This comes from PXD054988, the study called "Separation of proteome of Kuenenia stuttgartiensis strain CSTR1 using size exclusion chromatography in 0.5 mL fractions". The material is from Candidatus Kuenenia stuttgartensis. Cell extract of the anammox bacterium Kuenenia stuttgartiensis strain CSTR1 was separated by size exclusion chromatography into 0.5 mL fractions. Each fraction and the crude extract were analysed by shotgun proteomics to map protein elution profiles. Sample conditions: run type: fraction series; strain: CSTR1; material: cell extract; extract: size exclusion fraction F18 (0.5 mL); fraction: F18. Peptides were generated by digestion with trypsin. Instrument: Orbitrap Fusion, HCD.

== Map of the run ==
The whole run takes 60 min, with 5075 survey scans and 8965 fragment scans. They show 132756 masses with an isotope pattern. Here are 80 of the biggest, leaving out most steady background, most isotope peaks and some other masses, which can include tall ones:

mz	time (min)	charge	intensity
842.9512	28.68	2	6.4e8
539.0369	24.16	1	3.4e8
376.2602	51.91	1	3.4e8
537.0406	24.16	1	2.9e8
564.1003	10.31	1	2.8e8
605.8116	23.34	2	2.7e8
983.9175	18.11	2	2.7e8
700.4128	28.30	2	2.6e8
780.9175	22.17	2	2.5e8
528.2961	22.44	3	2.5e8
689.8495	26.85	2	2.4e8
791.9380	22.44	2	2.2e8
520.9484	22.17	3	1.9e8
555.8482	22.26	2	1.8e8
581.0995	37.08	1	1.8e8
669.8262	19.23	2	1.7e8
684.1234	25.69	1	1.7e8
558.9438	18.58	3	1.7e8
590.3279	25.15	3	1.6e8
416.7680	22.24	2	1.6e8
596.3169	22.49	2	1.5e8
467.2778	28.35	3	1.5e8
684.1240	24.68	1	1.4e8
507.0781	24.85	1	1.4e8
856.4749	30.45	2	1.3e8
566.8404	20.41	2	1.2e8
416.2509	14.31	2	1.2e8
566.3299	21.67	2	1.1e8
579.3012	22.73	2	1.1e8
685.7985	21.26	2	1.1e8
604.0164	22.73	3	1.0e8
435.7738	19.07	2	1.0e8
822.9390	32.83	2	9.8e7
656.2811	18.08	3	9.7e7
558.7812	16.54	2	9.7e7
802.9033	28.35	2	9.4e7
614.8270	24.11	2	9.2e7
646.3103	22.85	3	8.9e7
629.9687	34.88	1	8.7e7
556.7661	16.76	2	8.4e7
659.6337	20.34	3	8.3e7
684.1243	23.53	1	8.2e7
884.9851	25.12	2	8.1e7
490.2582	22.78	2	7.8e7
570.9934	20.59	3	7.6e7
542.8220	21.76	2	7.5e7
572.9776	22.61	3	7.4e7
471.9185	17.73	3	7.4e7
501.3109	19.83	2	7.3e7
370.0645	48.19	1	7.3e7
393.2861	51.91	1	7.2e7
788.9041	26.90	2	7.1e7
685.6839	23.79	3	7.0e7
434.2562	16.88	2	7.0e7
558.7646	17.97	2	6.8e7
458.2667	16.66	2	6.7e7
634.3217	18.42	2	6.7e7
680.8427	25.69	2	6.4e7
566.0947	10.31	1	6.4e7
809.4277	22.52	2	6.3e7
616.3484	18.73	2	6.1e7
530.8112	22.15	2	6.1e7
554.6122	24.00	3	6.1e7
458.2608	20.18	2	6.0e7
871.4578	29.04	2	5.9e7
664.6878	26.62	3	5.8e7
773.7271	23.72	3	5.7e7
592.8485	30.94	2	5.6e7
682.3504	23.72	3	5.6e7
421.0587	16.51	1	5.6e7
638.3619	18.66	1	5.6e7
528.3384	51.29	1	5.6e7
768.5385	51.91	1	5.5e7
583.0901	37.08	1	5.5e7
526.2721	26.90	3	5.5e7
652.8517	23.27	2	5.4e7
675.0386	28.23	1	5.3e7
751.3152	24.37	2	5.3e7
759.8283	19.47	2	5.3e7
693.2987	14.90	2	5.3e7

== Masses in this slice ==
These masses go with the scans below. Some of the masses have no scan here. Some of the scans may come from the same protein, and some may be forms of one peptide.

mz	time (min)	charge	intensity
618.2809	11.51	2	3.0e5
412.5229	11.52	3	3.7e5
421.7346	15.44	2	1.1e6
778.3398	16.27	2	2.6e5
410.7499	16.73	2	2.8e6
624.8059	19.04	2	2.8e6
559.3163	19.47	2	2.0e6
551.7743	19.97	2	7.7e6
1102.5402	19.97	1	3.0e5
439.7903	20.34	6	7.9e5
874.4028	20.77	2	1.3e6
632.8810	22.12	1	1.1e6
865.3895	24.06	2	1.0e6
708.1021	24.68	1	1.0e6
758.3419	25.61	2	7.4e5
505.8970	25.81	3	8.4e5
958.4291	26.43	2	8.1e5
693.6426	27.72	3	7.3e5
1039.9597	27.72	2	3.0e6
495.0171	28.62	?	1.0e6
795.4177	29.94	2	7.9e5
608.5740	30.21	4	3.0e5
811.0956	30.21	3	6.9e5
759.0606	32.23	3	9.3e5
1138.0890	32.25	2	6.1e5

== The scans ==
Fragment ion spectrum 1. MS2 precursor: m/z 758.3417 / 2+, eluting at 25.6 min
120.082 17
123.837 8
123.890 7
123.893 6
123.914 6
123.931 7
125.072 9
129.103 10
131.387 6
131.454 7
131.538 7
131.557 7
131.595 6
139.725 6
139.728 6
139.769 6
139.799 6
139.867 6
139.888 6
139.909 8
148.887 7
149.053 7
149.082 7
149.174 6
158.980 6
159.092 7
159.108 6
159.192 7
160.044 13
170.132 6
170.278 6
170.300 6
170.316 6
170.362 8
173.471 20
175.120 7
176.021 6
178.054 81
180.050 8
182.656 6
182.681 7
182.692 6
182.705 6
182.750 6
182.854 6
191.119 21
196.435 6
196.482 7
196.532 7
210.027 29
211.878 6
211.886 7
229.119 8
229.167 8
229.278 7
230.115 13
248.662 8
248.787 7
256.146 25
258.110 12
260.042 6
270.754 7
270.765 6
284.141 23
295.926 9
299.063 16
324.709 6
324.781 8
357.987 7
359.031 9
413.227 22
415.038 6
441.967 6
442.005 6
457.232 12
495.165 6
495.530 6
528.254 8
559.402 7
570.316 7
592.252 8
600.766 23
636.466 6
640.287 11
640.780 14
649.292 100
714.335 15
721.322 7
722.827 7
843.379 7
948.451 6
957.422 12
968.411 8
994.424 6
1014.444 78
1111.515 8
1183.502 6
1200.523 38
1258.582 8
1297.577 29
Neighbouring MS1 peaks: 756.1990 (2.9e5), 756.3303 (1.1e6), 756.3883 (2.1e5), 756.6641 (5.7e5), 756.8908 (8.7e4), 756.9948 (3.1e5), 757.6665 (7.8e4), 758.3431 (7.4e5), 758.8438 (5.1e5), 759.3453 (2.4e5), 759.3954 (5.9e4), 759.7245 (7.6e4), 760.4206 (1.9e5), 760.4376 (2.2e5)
Interpreted peaks: y1 +R = 175.12; y3 +HT = 413.23; y4 +D = 528.25; y5 +W = 714.34; y6 +E = 843.38; y7 +N = 957.42; y8 +G = 1014.44; y9 +W = 1200.52; y9++ = 600.77; y10 +P = 1297.58; y10++ = 649.29; y11++ +F = 722.83; y9-NH3 = 1183.50; y9-NH3++ = 592.25; y10-H2O++ = 640.29; y10-NH3++ = 640.78; a2 = 191.12; F immonium = 120.08; W immonium = 159.09
Top hit: AFPWGNEWDHTR (prob. 0.99)

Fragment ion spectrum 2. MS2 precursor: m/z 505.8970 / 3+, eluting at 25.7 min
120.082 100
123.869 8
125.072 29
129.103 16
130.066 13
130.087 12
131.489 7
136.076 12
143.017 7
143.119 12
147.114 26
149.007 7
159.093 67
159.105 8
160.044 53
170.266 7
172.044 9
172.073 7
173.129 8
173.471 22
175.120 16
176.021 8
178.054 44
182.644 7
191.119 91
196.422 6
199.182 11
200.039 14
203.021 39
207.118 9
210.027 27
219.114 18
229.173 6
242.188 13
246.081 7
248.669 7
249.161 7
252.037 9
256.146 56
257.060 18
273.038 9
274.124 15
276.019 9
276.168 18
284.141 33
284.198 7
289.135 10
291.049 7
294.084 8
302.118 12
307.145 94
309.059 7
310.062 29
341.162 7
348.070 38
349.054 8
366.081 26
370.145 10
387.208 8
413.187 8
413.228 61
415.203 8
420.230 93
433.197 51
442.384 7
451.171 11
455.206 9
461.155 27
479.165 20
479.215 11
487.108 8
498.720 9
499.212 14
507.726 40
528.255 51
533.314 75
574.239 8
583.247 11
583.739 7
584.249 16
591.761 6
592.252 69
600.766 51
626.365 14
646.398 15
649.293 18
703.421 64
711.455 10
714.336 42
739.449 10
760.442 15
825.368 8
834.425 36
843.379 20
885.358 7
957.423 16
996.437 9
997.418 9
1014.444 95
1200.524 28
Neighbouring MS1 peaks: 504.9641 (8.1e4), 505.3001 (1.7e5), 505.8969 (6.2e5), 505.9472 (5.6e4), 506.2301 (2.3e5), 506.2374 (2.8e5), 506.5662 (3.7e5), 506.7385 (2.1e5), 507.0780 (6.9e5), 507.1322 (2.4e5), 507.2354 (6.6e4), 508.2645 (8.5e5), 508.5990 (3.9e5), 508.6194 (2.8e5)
The same neutral mass as scan 1, in a different charge state and at about the same time. Recurring here: scan 1's y4, y5, y6, y7, y8, y9, y9++ and y10++.
Interpreted peaks: y1 +R = 175.12; y2 +T = 276.17; y3 +H = 413.23; y3++ = 207.12; y4 +D = 528.26; y5 +W = 714.34; y6 +E = 843.38; y7 +N = 957.42; y7++ = 479.22; y8 +G = 1014.44; y8++ = 507.73; y9 +W = 1200.52; y9++ = 600.77; y10++ +P = 649.29; y10+++ = 433.20; b2 +AF = 219.11; y6-H2O = 825.37; y6-H2O++ = 413.19; y8-H2O = 996.44; y8-NH3 = 997.42; y8-H2O++ = 498.72; y8-NH3++ = 499.21; y9-H2O++ = 591.76; y9-NH3++ = 592.25; a2 = 191.12; internal-PWG = 341.16; internal-PWGN = 455.21; internal-PWGNE = 584.25; F immonium = 120.08; W immonium = 159.09
Top hit: AFPWGNEWDHTR (prob. 0.99)

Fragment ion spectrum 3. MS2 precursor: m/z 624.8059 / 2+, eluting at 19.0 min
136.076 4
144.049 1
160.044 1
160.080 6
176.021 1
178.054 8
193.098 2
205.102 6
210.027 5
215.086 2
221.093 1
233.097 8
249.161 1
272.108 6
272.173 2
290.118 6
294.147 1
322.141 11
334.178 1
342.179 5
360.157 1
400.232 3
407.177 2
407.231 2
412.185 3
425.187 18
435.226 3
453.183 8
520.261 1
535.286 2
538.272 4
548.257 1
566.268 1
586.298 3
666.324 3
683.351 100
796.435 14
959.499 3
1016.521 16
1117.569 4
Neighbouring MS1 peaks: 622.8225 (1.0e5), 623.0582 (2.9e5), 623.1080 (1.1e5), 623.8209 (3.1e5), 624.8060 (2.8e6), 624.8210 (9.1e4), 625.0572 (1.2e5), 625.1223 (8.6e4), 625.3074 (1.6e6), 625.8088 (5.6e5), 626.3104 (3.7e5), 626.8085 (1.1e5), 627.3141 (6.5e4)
Interpreted peaks: y2 +PR = 272.17; y3 +Q = 400.23; y5 +GE = 586.30; y6 +P = 683.35; y6++ = 342.18; y7 +I = 796.44; y8 +Y = 959.50; y9 +G = 1016.52; y10 +T = 1117.57; b2 +MT = 233.10; b3 +G = 290.12; b4 +Y = 453.18; b5 +I = 566.27; y6-NH3 = 666.32; b2-H2O = 215.09; b3-H2O = 272.11; b5-H2O = 548.26; a2 = 205.10; a4 = 425.19; a5 = 538.27; internal-GY-CO = 193.10; internal-GY = 221.09; internal-TGY = 322.14; internal-GYI = 334.18; internal-PGEQ = 412.19; internal-TGYI = 435.23; Y immonium = 136.08
Top hit: MTGYIPGEQPR (prob. 0.99)

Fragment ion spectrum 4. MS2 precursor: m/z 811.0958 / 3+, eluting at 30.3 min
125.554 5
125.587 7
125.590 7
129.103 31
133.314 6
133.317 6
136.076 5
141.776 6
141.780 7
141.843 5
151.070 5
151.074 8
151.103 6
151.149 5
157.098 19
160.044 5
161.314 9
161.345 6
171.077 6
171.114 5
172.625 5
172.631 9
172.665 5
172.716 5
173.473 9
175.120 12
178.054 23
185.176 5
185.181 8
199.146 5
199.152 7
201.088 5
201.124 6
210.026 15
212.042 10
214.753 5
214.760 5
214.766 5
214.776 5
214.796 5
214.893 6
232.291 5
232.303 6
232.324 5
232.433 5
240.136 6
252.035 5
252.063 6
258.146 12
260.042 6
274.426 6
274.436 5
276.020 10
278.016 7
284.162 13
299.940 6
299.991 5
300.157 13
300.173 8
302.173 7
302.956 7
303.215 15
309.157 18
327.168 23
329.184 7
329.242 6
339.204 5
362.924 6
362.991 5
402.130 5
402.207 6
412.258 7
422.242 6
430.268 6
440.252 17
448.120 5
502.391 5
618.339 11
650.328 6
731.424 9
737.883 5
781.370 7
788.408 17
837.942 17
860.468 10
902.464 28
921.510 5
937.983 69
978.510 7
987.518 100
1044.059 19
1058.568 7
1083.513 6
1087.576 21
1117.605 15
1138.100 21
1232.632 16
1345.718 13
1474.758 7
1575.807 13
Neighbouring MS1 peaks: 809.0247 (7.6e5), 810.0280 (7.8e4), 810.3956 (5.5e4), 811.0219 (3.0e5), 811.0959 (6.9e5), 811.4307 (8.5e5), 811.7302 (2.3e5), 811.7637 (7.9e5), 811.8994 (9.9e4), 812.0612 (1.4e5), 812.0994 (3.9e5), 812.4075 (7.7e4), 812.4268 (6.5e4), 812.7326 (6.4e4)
Interpreted peaks: y1 +R = 175.12; y2 +K = 303.22; y4 +WE = 618.34; y5 +I = 731.42; y6 +E = 860.47; y8 +EK = 1117.61; y9 +D = 1232.63; y10 +L = 1345.72; y11 +E = 1474.76; y11++ = 737.88; y12 +T = 1575.81; y12++ = 788.41; y13++ +V = 837.94; y14++ +E = 902.46; y15++ +A = 937.98; y16++ +V = 987.52; y17++ +I = 1044.06; y18++ +S = 1087.58; y19++ +T = 1138.10; b2 +GV = 157.10; b3 +T = 258.15; y16-H2O++ = 978.51; b3-H2O = 240.14; b4-H2O = 327.17; b5-H2O = 440.25; a2 = 129.10; internal-VA = 171.11; internal-AE = 201.09; internal-VT = 201.12; internal-TSI-H2O = 284.16; internal-VAE = 300.16; internal-IW = 300.17; internal-TSI = 302.17
Top hit: GVTSIVAEVTELDEKEIWEKR (prob. 0.99)

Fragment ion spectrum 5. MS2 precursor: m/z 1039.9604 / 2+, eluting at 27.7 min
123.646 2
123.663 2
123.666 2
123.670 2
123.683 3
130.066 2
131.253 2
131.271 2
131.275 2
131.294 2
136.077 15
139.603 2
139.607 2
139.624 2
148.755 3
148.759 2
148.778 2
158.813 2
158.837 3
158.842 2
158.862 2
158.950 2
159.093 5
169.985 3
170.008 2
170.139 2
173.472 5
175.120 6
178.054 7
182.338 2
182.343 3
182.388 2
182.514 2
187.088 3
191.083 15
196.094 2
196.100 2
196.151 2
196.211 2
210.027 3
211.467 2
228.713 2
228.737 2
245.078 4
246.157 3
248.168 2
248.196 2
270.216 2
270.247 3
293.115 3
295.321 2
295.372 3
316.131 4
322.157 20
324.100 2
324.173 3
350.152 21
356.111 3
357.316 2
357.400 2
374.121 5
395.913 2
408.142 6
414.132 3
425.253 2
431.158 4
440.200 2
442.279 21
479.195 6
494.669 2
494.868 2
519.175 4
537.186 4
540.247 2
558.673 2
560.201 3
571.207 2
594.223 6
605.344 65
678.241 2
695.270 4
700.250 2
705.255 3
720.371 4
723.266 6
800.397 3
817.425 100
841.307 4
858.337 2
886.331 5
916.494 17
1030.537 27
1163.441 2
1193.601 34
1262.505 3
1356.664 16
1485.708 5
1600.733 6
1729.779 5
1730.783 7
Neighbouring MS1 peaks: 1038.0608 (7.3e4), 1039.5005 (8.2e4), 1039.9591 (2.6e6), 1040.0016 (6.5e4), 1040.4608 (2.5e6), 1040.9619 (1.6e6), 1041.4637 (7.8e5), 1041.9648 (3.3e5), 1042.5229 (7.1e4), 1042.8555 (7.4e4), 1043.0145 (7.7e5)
Interpreted peaks: y1 +R = 175.12; y2 +A = 246.16; y4 +PV = 442.28; y5 +Y = 605.34; y6 +D = 720.37; y7 +P = 817.43; y8 +V = 916.49; y9 +N = 1030.54; y10 +Y = 1193.60; y11 +Y = 1356.66; y12 +E = 1485.71; y13 +D = 1600.73; y14 +E = 1729.78; b2 +YW = 350.15; b3 +E = 479.20; b4 +D = 594.22; b5 +E = 723.27; b6 +Y = 886.33; b8 +YN = 1163.44; b9 +V = 1262.51; y4-NH3 = 425.25; y7-NH3 = 800.40; b5-H2O = 705.26; a2 = 322.16; a5 = 695.27; a6 = 858.34; internal-ED = 245.08; internal-EY = 293.12; internal-WE = 316.13; internal-EDE-H2O = 356.11; internal-EDE = 374.12; internal-DEY = 408.14; internal-WED = 431.16; internal-EDEY = 537.19; internal-YYNV = 540.25; internal-WEDE = 560.20; internal-DEYY = 571.21; Y immonium = 136.08; W immonium = 159.09; y14 isotope = 1730.78
Top hit: YWEDEYYNVPDYPVAR (prob. 0.99)

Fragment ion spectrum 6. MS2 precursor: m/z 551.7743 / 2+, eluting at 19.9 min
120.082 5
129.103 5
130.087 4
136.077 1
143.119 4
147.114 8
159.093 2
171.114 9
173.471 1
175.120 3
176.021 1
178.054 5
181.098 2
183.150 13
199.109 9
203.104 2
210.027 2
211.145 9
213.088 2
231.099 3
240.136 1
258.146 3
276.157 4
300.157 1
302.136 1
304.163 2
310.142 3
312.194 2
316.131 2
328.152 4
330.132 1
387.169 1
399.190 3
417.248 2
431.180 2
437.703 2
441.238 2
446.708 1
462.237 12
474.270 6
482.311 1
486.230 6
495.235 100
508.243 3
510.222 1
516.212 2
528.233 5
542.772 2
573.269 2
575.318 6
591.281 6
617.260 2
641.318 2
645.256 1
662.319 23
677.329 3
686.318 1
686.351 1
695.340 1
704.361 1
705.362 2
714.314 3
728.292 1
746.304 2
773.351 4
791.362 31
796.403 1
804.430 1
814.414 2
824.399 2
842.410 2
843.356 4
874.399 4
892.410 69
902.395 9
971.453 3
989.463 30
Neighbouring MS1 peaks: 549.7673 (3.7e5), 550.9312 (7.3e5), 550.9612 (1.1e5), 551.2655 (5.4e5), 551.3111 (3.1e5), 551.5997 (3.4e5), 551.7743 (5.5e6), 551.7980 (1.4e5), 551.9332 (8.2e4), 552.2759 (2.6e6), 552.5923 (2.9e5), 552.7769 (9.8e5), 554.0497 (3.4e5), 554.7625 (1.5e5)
Interpreted peaks: y1 +K = 147.11; y2 +E = 276.16; y3 +W = 462.24; y4 +E = 591.28; y5 +A = 662.32; y6 +E = 791.36; y7 +T = 892.41; y7++ = 446.71; y8 +P = 989.46; y8++ = 495.24; b2 +LP = 211.15; b3 +T = 312.19; b4 +E = 441.24; b6 +AE = 641.32; y1-H2O = 129.10; y1-NH3 = 130.09; y2-H2O = 258.15; y4-H2O = 573.27; y6-H2O = 773.35; y7-H2O = 874.40; y7-H2O++ = 437.70; y8-H2O = 971.45; y8-H2O++ = 486.23; a2 = 183.15; precursor-H2O++ = 542.77; internal-PT-CO = 171.11; internal-PT-H2O = 181.10; internal-PT = 199.11; internal-TE-CO = 203.10; internal-TE-H2O = 213.09; internal-TE = 231.10; internal-TEA = 302.14; internal-PTE-H2O = 310.14; internal-EW = 316.13; internal-PTE = 328.15; internal-EAE = 330.13; internal-AEW = 387.17; internal-PTEA = 399.19; internal-TEAE = 431.18; internal-EAEW = 516.21; internal-PTEAE = 528.23; internal-PTEAEW = 714.31; W immonium = 159.09
Top hit: LPTEAEWEK (prob. 0.99)

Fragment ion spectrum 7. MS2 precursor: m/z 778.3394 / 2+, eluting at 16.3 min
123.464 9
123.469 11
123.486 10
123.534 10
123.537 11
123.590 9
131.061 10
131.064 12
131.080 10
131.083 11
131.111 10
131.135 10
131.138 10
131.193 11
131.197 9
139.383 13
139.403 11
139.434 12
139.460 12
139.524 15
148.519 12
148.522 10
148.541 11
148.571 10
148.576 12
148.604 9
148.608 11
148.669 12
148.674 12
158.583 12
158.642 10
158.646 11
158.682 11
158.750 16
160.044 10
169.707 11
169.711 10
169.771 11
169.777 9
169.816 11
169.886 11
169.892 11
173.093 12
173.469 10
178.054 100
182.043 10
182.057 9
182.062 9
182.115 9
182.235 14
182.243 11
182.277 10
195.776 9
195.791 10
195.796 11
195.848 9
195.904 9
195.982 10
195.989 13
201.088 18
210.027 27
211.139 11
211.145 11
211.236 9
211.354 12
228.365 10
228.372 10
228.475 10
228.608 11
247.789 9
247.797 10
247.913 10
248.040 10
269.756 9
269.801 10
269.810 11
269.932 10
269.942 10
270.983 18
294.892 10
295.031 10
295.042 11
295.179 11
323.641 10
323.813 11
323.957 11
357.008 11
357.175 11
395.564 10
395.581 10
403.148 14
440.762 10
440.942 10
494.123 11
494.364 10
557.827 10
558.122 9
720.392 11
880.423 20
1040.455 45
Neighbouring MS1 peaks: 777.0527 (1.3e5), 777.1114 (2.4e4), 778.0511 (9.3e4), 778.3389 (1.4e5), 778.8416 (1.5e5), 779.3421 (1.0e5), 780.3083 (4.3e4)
Interpreted peaks: y7 = 720.39; y8 +C[Carbamidomethyl] = 880.42; y9 +C[Carbamidomethyl] = 1040.46; b2 +AE = 201.09; b4 +SD = 403.15; a2 = 173.09
Top hit: AESDIC[Carbamidomethyl]C[Carbamidomethyl]TSSNAIK (prob. 0.90)

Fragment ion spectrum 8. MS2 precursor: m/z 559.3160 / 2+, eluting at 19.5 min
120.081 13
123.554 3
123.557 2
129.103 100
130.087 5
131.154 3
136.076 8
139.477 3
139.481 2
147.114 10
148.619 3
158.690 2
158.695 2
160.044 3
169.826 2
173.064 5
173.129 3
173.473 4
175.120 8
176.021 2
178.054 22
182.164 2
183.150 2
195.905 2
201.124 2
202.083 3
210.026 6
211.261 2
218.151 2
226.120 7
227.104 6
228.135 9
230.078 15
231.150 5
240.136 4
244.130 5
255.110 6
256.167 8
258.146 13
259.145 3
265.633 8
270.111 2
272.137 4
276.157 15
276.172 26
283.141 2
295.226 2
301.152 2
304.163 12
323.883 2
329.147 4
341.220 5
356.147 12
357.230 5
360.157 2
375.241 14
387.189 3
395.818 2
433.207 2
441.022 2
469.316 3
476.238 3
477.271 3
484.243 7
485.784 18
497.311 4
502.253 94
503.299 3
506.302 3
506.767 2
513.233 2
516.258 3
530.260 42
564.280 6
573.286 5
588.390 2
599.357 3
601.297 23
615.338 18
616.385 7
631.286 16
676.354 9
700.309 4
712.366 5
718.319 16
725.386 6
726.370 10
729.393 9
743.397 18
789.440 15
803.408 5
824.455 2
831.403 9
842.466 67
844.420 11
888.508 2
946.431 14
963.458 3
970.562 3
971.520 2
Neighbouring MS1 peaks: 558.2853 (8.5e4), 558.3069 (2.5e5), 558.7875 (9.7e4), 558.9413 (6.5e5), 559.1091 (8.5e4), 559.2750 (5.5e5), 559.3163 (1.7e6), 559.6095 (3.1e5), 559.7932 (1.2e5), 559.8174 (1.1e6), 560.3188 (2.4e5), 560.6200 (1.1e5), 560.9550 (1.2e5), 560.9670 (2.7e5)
Interpreted peaks: y1 +K = 147.11; y2 +E = 276.16; y4 +PE = 502.25; y5 +I = 615.34; y6 +Q = 743.40; y8 +KV = 970.56; y8++ = 485.78; b2 +FK = 276.17; b3 +V = 375.24; b4 +Q = 503.30; b5 +I = 616.39; b8 +PEE = 971.52; y1-H2O = 129.10; y1-NH3 = 130.09; y2-H2O = 258.15; y3-H2O = 387.19; y4-H2O = 484.24; y6-H2O = 725.39; y6-NH3 = 726.37; y8-NH3++ = 477.27; b2-NH3 = 259.15; b3-H2O = 357.23; b5-NH3 = 599.36; a5 = 588.39; internal-PE = 227.10; internal-VQ = 228.14; internal-VQI = 341.22; internal-PEE = 356.15; internal-KVQI = 469.32; F immonium = 120.08
Top hit: FKVQIPEEK (prob. 0.99)
Looks chimeric with: DRPFDSIDKAPEER, 3+, precursor 558.94. Ions: y1 = 175.12; b2 = 272.14; y2 = 304.16; y3 = 433.21; b4 = 516.26; y4 = 530.26; y5 = 601.30; b5 = 631.29; b6 = 718.32; y6 = 729.39; b7 = 831.40; y7 = 844.42; b8 = 946.43

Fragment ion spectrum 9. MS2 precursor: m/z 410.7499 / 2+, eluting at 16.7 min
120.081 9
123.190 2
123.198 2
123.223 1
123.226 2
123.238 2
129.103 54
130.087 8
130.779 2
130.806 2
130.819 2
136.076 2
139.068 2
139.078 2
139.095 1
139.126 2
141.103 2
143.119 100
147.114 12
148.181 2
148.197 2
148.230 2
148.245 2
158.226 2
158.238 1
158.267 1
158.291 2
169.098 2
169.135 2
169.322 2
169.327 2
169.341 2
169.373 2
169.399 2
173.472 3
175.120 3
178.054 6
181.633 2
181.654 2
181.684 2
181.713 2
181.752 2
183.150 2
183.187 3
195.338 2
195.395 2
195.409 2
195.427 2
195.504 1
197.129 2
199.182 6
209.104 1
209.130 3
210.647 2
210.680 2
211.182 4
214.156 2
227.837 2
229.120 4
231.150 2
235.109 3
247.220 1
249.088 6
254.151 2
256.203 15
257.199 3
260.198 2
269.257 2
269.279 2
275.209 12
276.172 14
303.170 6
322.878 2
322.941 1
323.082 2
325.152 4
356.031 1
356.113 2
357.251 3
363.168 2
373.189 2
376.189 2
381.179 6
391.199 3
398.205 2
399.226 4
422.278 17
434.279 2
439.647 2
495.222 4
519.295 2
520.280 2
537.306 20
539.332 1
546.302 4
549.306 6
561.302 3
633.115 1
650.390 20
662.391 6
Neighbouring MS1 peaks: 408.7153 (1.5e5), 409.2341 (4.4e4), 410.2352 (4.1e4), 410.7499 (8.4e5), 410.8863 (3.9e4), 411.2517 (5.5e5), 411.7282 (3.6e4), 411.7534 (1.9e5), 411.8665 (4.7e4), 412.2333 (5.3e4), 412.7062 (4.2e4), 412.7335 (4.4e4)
Interpreted peaks: y1 +K = 147.11; y2 +K = 275.21; y3 +F = 422.28; y5 +VE = 650.39; b4 = 399.23; y1-H2O = 129.10; y1-NH3 = 130.09; y2-H2O = 257.20; a2 = 143.12; internal-VEF = 376.19; F immonium = 120.08
Top hit: GIVEFKK (prob. 0.30)

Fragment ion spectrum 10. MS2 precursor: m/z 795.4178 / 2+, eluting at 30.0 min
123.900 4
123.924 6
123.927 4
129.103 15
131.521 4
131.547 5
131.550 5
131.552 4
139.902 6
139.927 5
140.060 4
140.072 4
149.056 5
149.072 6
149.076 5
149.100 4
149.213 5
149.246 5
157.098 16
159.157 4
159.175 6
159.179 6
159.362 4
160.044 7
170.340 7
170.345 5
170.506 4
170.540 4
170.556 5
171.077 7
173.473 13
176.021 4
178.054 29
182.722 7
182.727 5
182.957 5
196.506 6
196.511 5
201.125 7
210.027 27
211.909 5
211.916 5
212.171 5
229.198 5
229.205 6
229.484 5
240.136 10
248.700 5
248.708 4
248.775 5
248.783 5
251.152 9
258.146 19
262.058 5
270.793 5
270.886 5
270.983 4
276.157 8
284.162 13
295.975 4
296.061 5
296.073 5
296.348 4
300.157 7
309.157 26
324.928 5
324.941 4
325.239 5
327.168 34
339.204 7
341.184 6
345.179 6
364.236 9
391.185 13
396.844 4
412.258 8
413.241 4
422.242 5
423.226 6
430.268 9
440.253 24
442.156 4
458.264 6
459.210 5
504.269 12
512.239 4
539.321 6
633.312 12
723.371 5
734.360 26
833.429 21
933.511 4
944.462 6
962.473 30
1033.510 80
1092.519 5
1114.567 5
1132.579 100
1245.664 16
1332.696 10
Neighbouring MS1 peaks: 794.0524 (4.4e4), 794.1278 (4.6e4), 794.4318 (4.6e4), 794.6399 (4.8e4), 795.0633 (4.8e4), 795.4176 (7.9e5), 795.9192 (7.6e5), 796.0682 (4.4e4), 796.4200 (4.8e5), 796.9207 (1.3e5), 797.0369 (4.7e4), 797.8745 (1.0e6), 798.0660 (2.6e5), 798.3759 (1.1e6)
Compared with scan 4, this peptide measures about 841.44 Da lighter. Shared peaks include that scan's b2 and b3. Moved by the same mass: scan 4's y8 to 276.16 (y2 here), y9 to 391.19 (y3 here), y10 to 504.27 (y4 here), y11 to 633.31 (y5 here), y12 to 734.36 (y6 here).
Interpreted peaks: y2 +EK = 276.16; y3 +D = 391.19; y4 +L = 504.27; y5 +E = 633.31; y6 +T = 734.36; y7 +V = 833.43; y8 +E = 962.47; y9 +A = 1033.51; y10 +V = 1132.58; y11 +I = 1245.66; y12 +S = 1332.70; b2 +GV = 157.10; b3 +T = 258.15; b4 +S = 345.18; b5 +I = 458.26; y8-H2O = 944.46; y10-H2O = 1114.57; b3-H2O = 240.14; b4-H2O = 327.17; b5-H2O = 440.25; b6-H2O = 539.32; a2 = 129.10; a5 = 430.27; internal-VT = 201.13; internal-VAE = 300.16; internal-IVAE = 413.24; internal-EVTE = 459.21
Top hit: GVTSIVAEVTELDEK (prob. 0.99)

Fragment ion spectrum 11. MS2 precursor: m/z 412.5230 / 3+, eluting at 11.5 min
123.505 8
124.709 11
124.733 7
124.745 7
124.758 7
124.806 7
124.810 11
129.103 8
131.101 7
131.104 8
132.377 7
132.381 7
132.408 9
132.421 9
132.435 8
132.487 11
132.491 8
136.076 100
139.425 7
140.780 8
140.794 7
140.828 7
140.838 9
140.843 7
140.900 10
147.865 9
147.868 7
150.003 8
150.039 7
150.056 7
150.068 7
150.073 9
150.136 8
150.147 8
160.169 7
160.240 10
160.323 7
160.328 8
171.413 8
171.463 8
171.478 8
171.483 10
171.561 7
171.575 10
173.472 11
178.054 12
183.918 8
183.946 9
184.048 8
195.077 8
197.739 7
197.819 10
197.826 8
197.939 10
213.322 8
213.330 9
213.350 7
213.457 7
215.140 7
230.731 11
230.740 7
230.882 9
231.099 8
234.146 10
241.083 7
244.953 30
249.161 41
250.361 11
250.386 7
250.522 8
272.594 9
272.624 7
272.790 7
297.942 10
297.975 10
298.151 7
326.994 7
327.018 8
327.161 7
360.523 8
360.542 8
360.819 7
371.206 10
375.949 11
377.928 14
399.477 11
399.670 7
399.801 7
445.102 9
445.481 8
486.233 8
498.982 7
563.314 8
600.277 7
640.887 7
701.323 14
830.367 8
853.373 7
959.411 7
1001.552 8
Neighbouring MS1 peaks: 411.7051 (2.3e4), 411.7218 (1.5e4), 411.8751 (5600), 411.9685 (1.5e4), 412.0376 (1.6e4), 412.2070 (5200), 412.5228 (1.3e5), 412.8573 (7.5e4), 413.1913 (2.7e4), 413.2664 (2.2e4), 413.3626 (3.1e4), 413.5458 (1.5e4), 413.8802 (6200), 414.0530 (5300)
Interpreted peaks: y2 +SK = 234.15; y3 +H = 371.21; y4 +D = 486.23; y5 +N = 600.28; y6 +T = 701.32; y7 +E = 830.37; y8 +E = 959.41; y1-H2O = 129.10; a2 = 249.16; Y immonium = 136.08
Top hit: YIEETNDHSK (prob. 0.99)

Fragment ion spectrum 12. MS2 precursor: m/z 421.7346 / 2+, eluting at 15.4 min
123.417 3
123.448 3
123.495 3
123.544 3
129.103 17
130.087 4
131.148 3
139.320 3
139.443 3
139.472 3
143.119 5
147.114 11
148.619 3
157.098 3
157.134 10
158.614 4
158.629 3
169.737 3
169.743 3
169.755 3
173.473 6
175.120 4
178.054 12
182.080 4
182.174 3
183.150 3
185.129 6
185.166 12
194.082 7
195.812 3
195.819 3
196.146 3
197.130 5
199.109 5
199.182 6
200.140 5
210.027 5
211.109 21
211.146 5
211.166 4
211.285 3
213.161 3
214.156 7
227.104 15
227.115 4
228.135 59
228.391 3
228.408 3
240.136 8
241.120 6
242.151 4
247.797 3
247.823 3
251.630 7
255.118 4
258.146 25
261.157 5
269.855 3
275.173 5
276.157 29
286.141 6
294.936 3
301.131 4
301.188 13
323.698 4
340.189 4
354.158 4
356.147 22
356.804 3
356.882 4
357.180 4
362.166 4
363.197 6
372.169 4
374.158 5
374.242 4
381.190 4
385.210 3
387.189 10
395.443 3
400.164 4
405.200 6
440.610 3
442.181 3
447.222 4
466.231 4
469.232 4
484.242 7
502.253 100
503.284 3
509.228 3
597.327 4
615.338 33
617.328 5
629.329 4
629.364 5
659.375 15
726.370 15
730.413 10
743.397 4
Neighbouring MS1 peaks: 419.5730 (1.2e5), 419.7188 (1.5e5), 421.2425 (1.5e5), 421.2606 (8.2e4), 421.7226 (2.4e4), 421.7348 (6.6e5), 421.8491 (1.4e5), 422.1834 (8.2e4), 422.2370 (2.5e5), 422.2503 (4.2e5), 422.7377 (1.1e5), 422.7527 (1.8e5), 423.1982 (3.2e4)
Against scan 8, the neutral mass is about 275.16 Da lighter. The peaks in common include that scan's y1, y2, y4, y5 and y6. Moved by the same mass: that scan's b4 to 228.14 (b2 here).
Interpreted peaks: y1 +K = 147.11; y2 +E = 276.16; y3 +E = 405.20; y4 +P = 502.25; y4++ = 251.63; y5 +I = 615.34; y6 +Q = 743.40; b2 +VQ = 228.14; y1-H2O = 129.10; y1-NH3 = 130.09; y2-H2O = 258.15; y3-H2O = 387.19; y4-H2O = 484.24; y5-H2O = 597.33; y6-NH3 = 726.37; y6-H2O++ = 363.20; b2-NH3 = 211.11; a2 = 200.14; internal-IP-CO = 183.15; internal-PE-CO = 199.11; internal-IP = 211.15; internal-QI-CO = 214.16; internal-PE = 227.10; internal-QI = 242.15; internal-IPE = 340.19; internal-PEE = 356.15; internal-IPEE = 469.23
Top hit: VQIPEEK (prob. 0.99)

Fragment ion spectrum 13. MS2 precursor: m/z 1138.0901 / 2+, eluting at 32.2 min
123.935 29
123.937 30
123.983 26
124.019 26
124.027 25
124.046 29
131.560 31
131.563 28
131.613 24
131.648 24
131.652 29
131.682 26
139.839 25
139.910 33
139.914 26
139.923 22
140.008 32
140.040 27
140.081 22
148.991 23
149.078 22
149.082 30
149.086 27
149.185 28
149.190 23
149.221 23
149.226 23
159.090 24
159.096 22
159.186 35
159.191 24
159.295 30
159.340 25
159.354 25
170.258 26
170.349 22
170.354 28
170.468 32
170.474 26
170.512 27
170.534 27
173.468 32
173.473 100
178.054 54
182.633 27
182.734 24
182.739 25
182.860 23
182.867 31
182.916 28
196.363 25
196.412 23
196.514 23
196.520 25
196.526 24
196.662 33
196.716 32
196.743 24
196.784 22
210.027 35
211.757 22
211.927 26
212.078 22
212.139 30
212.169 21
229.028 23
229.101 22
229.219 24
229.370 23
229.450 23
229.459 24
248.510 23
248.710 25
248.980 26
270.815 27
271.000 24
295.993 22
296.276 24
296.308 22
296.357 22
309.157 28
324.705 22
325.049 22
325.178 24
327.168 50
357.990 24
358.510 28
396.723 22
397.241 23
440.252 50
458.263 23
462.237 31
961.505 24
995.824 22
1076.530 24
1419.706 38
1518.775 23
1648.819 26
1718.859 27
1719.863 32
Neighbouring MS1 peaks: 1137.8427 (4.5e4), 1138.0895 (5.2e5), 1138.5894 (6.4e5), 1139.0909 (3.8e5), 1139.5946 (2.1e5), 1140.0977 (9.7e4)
Compared with scan 4, this peptide measures about 156.10 Da lighter. Shifted by that mass: scan 4's y4 to 462.24 (y3 here), y8 to 961.51 (y7 here), y9 to 1076.53 (y8 here), y12 to 1419.71 (y11 here).
Interpreted peaks: y3 +WEK = 462.24; y7 = 961.51; y8 +D = 1076.53; y11 +TEL = 1419.71; y12 +V = 1518.78; y14 +AE = 1718.86; b5 = 458.26; b4-H2O = 327.17; b5-H2O = 440.25; y14 isotope = 1719.86
Top hit: GVTSIVAEVTELDEKEIWEK (prob. 0.90)

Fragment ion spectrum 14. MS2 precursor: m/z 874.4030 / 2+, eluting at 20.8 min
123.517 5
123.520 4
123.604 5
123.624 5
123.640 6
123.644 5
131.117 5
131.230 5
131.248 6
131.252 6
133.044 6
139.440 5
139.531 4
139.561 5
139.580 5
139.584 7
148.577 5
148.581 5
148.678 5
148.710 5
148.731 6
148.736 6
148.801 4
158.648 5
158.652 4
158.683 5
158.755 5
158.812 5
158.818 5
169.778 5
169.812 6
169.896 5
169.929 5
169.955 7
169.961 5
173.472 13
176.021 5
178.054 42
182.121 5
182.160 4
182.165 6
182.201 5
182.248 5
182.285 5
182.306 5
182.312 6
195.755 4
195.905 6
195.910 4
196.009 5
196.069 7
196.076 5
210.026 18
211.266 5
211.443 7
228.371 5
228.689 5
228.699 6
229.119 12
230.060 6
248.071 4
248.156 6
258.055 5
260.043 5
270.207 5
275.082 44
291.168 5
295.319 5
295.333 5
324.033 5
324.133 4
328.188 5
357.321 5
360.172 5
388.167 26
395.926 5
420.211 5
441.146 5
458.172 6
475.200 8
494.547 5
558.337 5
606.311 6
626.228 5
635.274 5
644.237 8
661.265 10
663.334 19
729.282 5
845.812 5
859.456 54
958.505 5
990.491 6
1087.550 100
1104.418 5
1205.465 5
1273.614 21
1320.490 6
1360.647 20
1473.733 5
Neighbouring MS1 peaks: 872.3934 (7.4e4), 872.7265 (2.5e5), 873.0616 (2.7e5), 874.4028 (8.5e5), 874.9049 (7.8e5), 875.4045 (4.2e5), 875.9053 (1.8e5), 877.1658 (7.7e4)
Interpreted peaks: y3 +SGK = 291.17; y4 +E = 420.21; y6 +SV = 606.31; y7 +G = 663.33; y9 +PV = 859.46; y10 +M = 990.49; y11 +P = 1087.55; y13 +GE = 1273.61; y14 +S = 1360.65; y15 +L = 1473.73; b2 +C[Carbamidomethyl]N = 275.08; b3 +L = 388.17; b4 +S = 475.20; b6 +GE = 661.27; b2-NH3 = 258.06; b4-NH3 = 458.17; b6-NH3 = 644.24; a1 = 133.04; a3 = 360.17; internal-VE = 229.12
Top hit: C[Carbamidomethyl]NLSGEPMPVGSVESGK (prob. 0.99)

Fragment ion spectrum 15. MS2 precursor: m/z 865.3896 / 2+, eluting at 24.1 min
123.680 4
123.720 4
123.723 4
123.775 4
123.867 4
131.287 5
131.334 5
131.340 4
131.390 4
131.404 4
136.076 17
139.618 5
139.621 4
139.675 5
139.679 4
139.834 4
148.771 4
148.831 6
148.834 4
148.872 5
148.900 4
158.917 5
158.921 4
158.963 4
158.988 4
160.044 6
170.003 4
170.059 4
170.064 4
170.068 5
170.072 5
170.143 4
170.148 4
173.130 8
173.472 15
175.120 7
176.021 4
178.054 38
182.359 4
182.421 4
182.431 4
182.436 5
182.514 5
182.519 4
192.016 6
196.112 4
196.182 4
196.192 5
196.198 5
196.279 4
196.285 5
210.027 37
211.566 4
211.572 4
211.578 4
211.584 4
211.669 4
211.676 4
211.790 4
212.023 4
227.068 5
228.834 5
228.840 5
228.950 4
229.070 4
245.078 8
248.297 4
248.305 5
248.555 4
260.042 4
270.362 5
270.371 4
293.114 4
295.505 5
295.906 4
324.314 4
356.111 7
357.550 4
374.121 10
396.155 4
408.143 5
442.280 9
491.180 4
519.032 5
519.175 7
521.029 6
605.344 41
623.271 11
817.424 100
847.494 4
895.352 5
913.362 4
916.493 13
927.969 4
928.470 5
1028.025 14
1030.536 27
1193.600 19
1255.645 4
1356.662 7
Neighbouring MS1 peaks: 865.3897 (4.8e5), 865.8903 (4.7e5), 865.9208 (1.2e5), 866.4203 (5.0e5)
Against scan 5, the neutral mass is about 349.14 Da lighter. Shared peaks include scan 5's y1, y4, y5, y7, y8, y9, y10 and y11. Shifted by that mass: scan 5's b4 to 245.08 (b2 here), b5 to 374.12 (b3 here), b9 to 913.36 (b7 here).
Interpreted peaks: y1 +R = 175.12; y4 +PVA = 442.28; y5 +Y = 605.34; y7 +PD = 817.42; y8 +V = 916.49; y9 +N = 1030.54; y10 +Y = 1193.60; y11 +Y = 1356.66; b2 +ED = 245.08; b3 +E = 374.12; b7 = 913.36; b2-H2O = 227.07; b3-H2O = 356.11; b4-H2O = 519.18; b7-H2O = 895.35; internal-DEY = 408.14; Y immonium = 136.08
Top hit: EDEYYNVPDYPVAR (prob. 0.99)

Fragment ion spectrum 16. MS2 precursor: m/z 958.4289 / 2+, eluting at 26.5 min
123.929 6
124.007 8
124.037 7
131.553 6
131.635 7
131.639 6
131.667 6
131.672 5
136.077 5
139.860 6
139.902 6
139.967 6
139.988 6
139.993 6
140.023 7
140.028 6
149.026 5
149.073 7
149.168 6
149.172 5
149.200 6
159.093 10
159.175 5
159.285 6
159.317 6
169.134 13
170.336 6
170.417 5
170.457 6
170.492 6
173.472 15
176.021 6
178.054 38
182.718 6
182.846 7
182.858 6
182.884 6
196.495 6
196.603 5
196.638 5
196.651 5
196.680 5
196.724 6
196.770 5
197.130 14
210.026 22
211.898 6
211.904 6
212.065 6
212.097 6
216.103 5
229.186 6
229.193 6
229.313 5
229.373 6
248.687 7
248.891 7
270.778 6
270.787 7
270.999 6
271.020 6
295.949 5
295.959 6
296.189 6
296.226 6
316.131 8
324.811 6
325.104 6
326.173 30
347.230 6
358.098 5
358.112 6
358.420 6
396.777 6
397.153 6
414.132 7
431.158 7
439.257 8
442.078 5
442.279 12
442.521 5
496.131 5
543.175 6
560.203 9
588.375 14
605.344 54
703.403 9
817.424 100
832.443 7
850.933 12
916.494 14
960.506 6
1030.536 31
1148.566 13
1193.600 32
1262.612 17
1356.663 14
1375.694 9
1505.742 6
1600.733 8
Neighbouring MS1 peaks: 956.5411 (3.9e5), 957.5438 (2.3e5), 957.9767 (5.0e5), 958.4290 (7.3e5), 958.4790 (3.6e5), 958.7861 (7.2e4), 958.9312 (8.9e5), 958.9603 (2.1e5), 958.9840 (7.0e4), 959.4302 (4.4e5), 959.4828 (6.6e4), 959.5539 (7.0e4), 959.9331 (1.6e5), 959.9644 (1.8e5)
Relative to scan 5, the neutral mass is about 163.06 Da lighter. The peaks in common include scan 5's y4, y5, y7, y8, y9, y10, y11 and y13. Shifted by that mass: scan 5's b3 to 316.13 (b2 here), b4 to 431.16 (b3 here), b5 to 560.20 (b4 here).
Interpreted peaks: y4 = 442.28; y5 +Y = 605.34; y7 +PD = 817.42; y8 +V = 916.49; y9 +N = 1030.54; y10 +Y = 1193.60; y11 +Y = 1356.66; y13 +DE = 1600.73; b2 +WE = 316.13; b3 +D = 431.16; b4 +E = 560.20; Y immonium = 136.08; W immonium = 159.09
Top hit: WEDEYYNVPDYPVAR (prob. 0.99)

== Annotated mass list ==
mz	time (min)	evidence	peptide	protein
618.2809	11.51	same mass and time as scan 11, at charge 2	YIEETNDHSK	Sulfatase-modifying factor enzyme-like domain-containing protein (A0A6G7GSK6)
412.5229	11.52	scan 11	YIEETNDHSK	Sulfatase-modifying factor enzyme-like domain-containing protein (A0A6G7GSK6)
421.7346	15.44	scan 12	VQIPEEK	acpP
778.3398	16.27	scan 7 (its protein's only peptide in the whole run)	AESDIC[Carbamidomethyl]C[Carbamidomethyl]TSSNAIK	nadA (rests on one peptide)
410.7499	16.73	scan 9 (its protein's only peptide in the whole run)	GIVEFKK (only a guess)	E, if the peptide is right (rests on one peptide)
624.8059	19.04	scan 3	MTGYIPGEQPR	hisC
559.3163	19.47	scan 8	FKVQIPEEK	acpP
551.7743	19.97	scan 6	LPTEAEWEK	Sulfatase-modifying factor enzyme-like domain-containing protein (A0A6G7GSK6)
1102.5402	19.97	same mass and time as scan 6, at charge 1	LPTEAEWEK	Sulfatase-modifying factor enzyme-like domain-containing protein (A0A6G7GSK6)
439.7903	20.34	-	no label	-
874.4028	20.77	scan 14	C[Carbamidomethyl]NLSGEPMPVGSVESGK	Sulfatase-modifying factor enzyme-like domain-containing protein (A0A6G7GSK6)
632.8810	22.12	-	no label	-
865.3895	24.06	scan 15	EDEYYNVPDYPVAR	Sulfatase-modifying factor enzyme-like domain-containing protein (A0A6G7GSK6)
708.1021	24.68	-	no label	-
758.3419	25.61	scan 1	AFPWGNEWDHTR	Sulfatase-modifying factor enzyme-like domain-containing protein (A0A6G7GSK6)
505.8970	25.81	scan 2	AFPWGNEWDHTR	Sulfatase-modifying factor enzyme-like domain-containing protein (A0A6G7GSK6)
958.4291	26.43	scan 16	WEDEYYNVPDYPVAR	Sulfatase-modifying factor enzyme-like domain-containing protein (A0A6G7GSK6)
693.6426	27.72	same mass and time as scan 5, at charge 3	YWEDEYYNVPDYPVAR	Sulfatase-modifying factor enzyme-like domain-containing protein (A0A6G7GSK6)
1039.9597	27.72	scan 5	YWEDEYYNVPDYPVAR	Sulfatase-modifying factor enzyme-like domain-containing protein (A0A6G7GSK6)
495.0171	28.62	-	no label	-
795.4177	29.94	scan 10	GVTSIVAEVTELDEK	acpP
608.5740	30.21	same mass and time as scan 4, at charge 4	GVTSIVAEVTELDEKEIWEKR	acpP
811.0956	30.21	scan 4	GVTSIVAEVTELDEKEIWEKR	acpP
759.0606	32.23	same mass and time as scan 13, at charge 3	GVTSIVAEVTELDEKEIWEK	acpP
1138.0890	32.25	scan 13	GVTSIVAEVTELDEKEIWEK	acpP

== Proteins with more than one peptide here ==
- Scans 1, 2, 5, 6, 11, 14, 15 and 16: 7 peptides of Sulfatase-modifying factor enzyme-like domain-containing protein (KsCSTR_29550, A0A6G7GSK6, Kuenenia stuttgartiensis). These scans cover residues 290-299, 314-329, 346-354 and 363-391 of its 476 residues.
- Scans 4, 8, 10, 12 and 13: 5 peptides of Putative acyl carrier protein (acpP, Q1Q2X6, Kuenenia stuttgartiensis). These scans cover residues 9-29 and 55-63 of its 86 residues.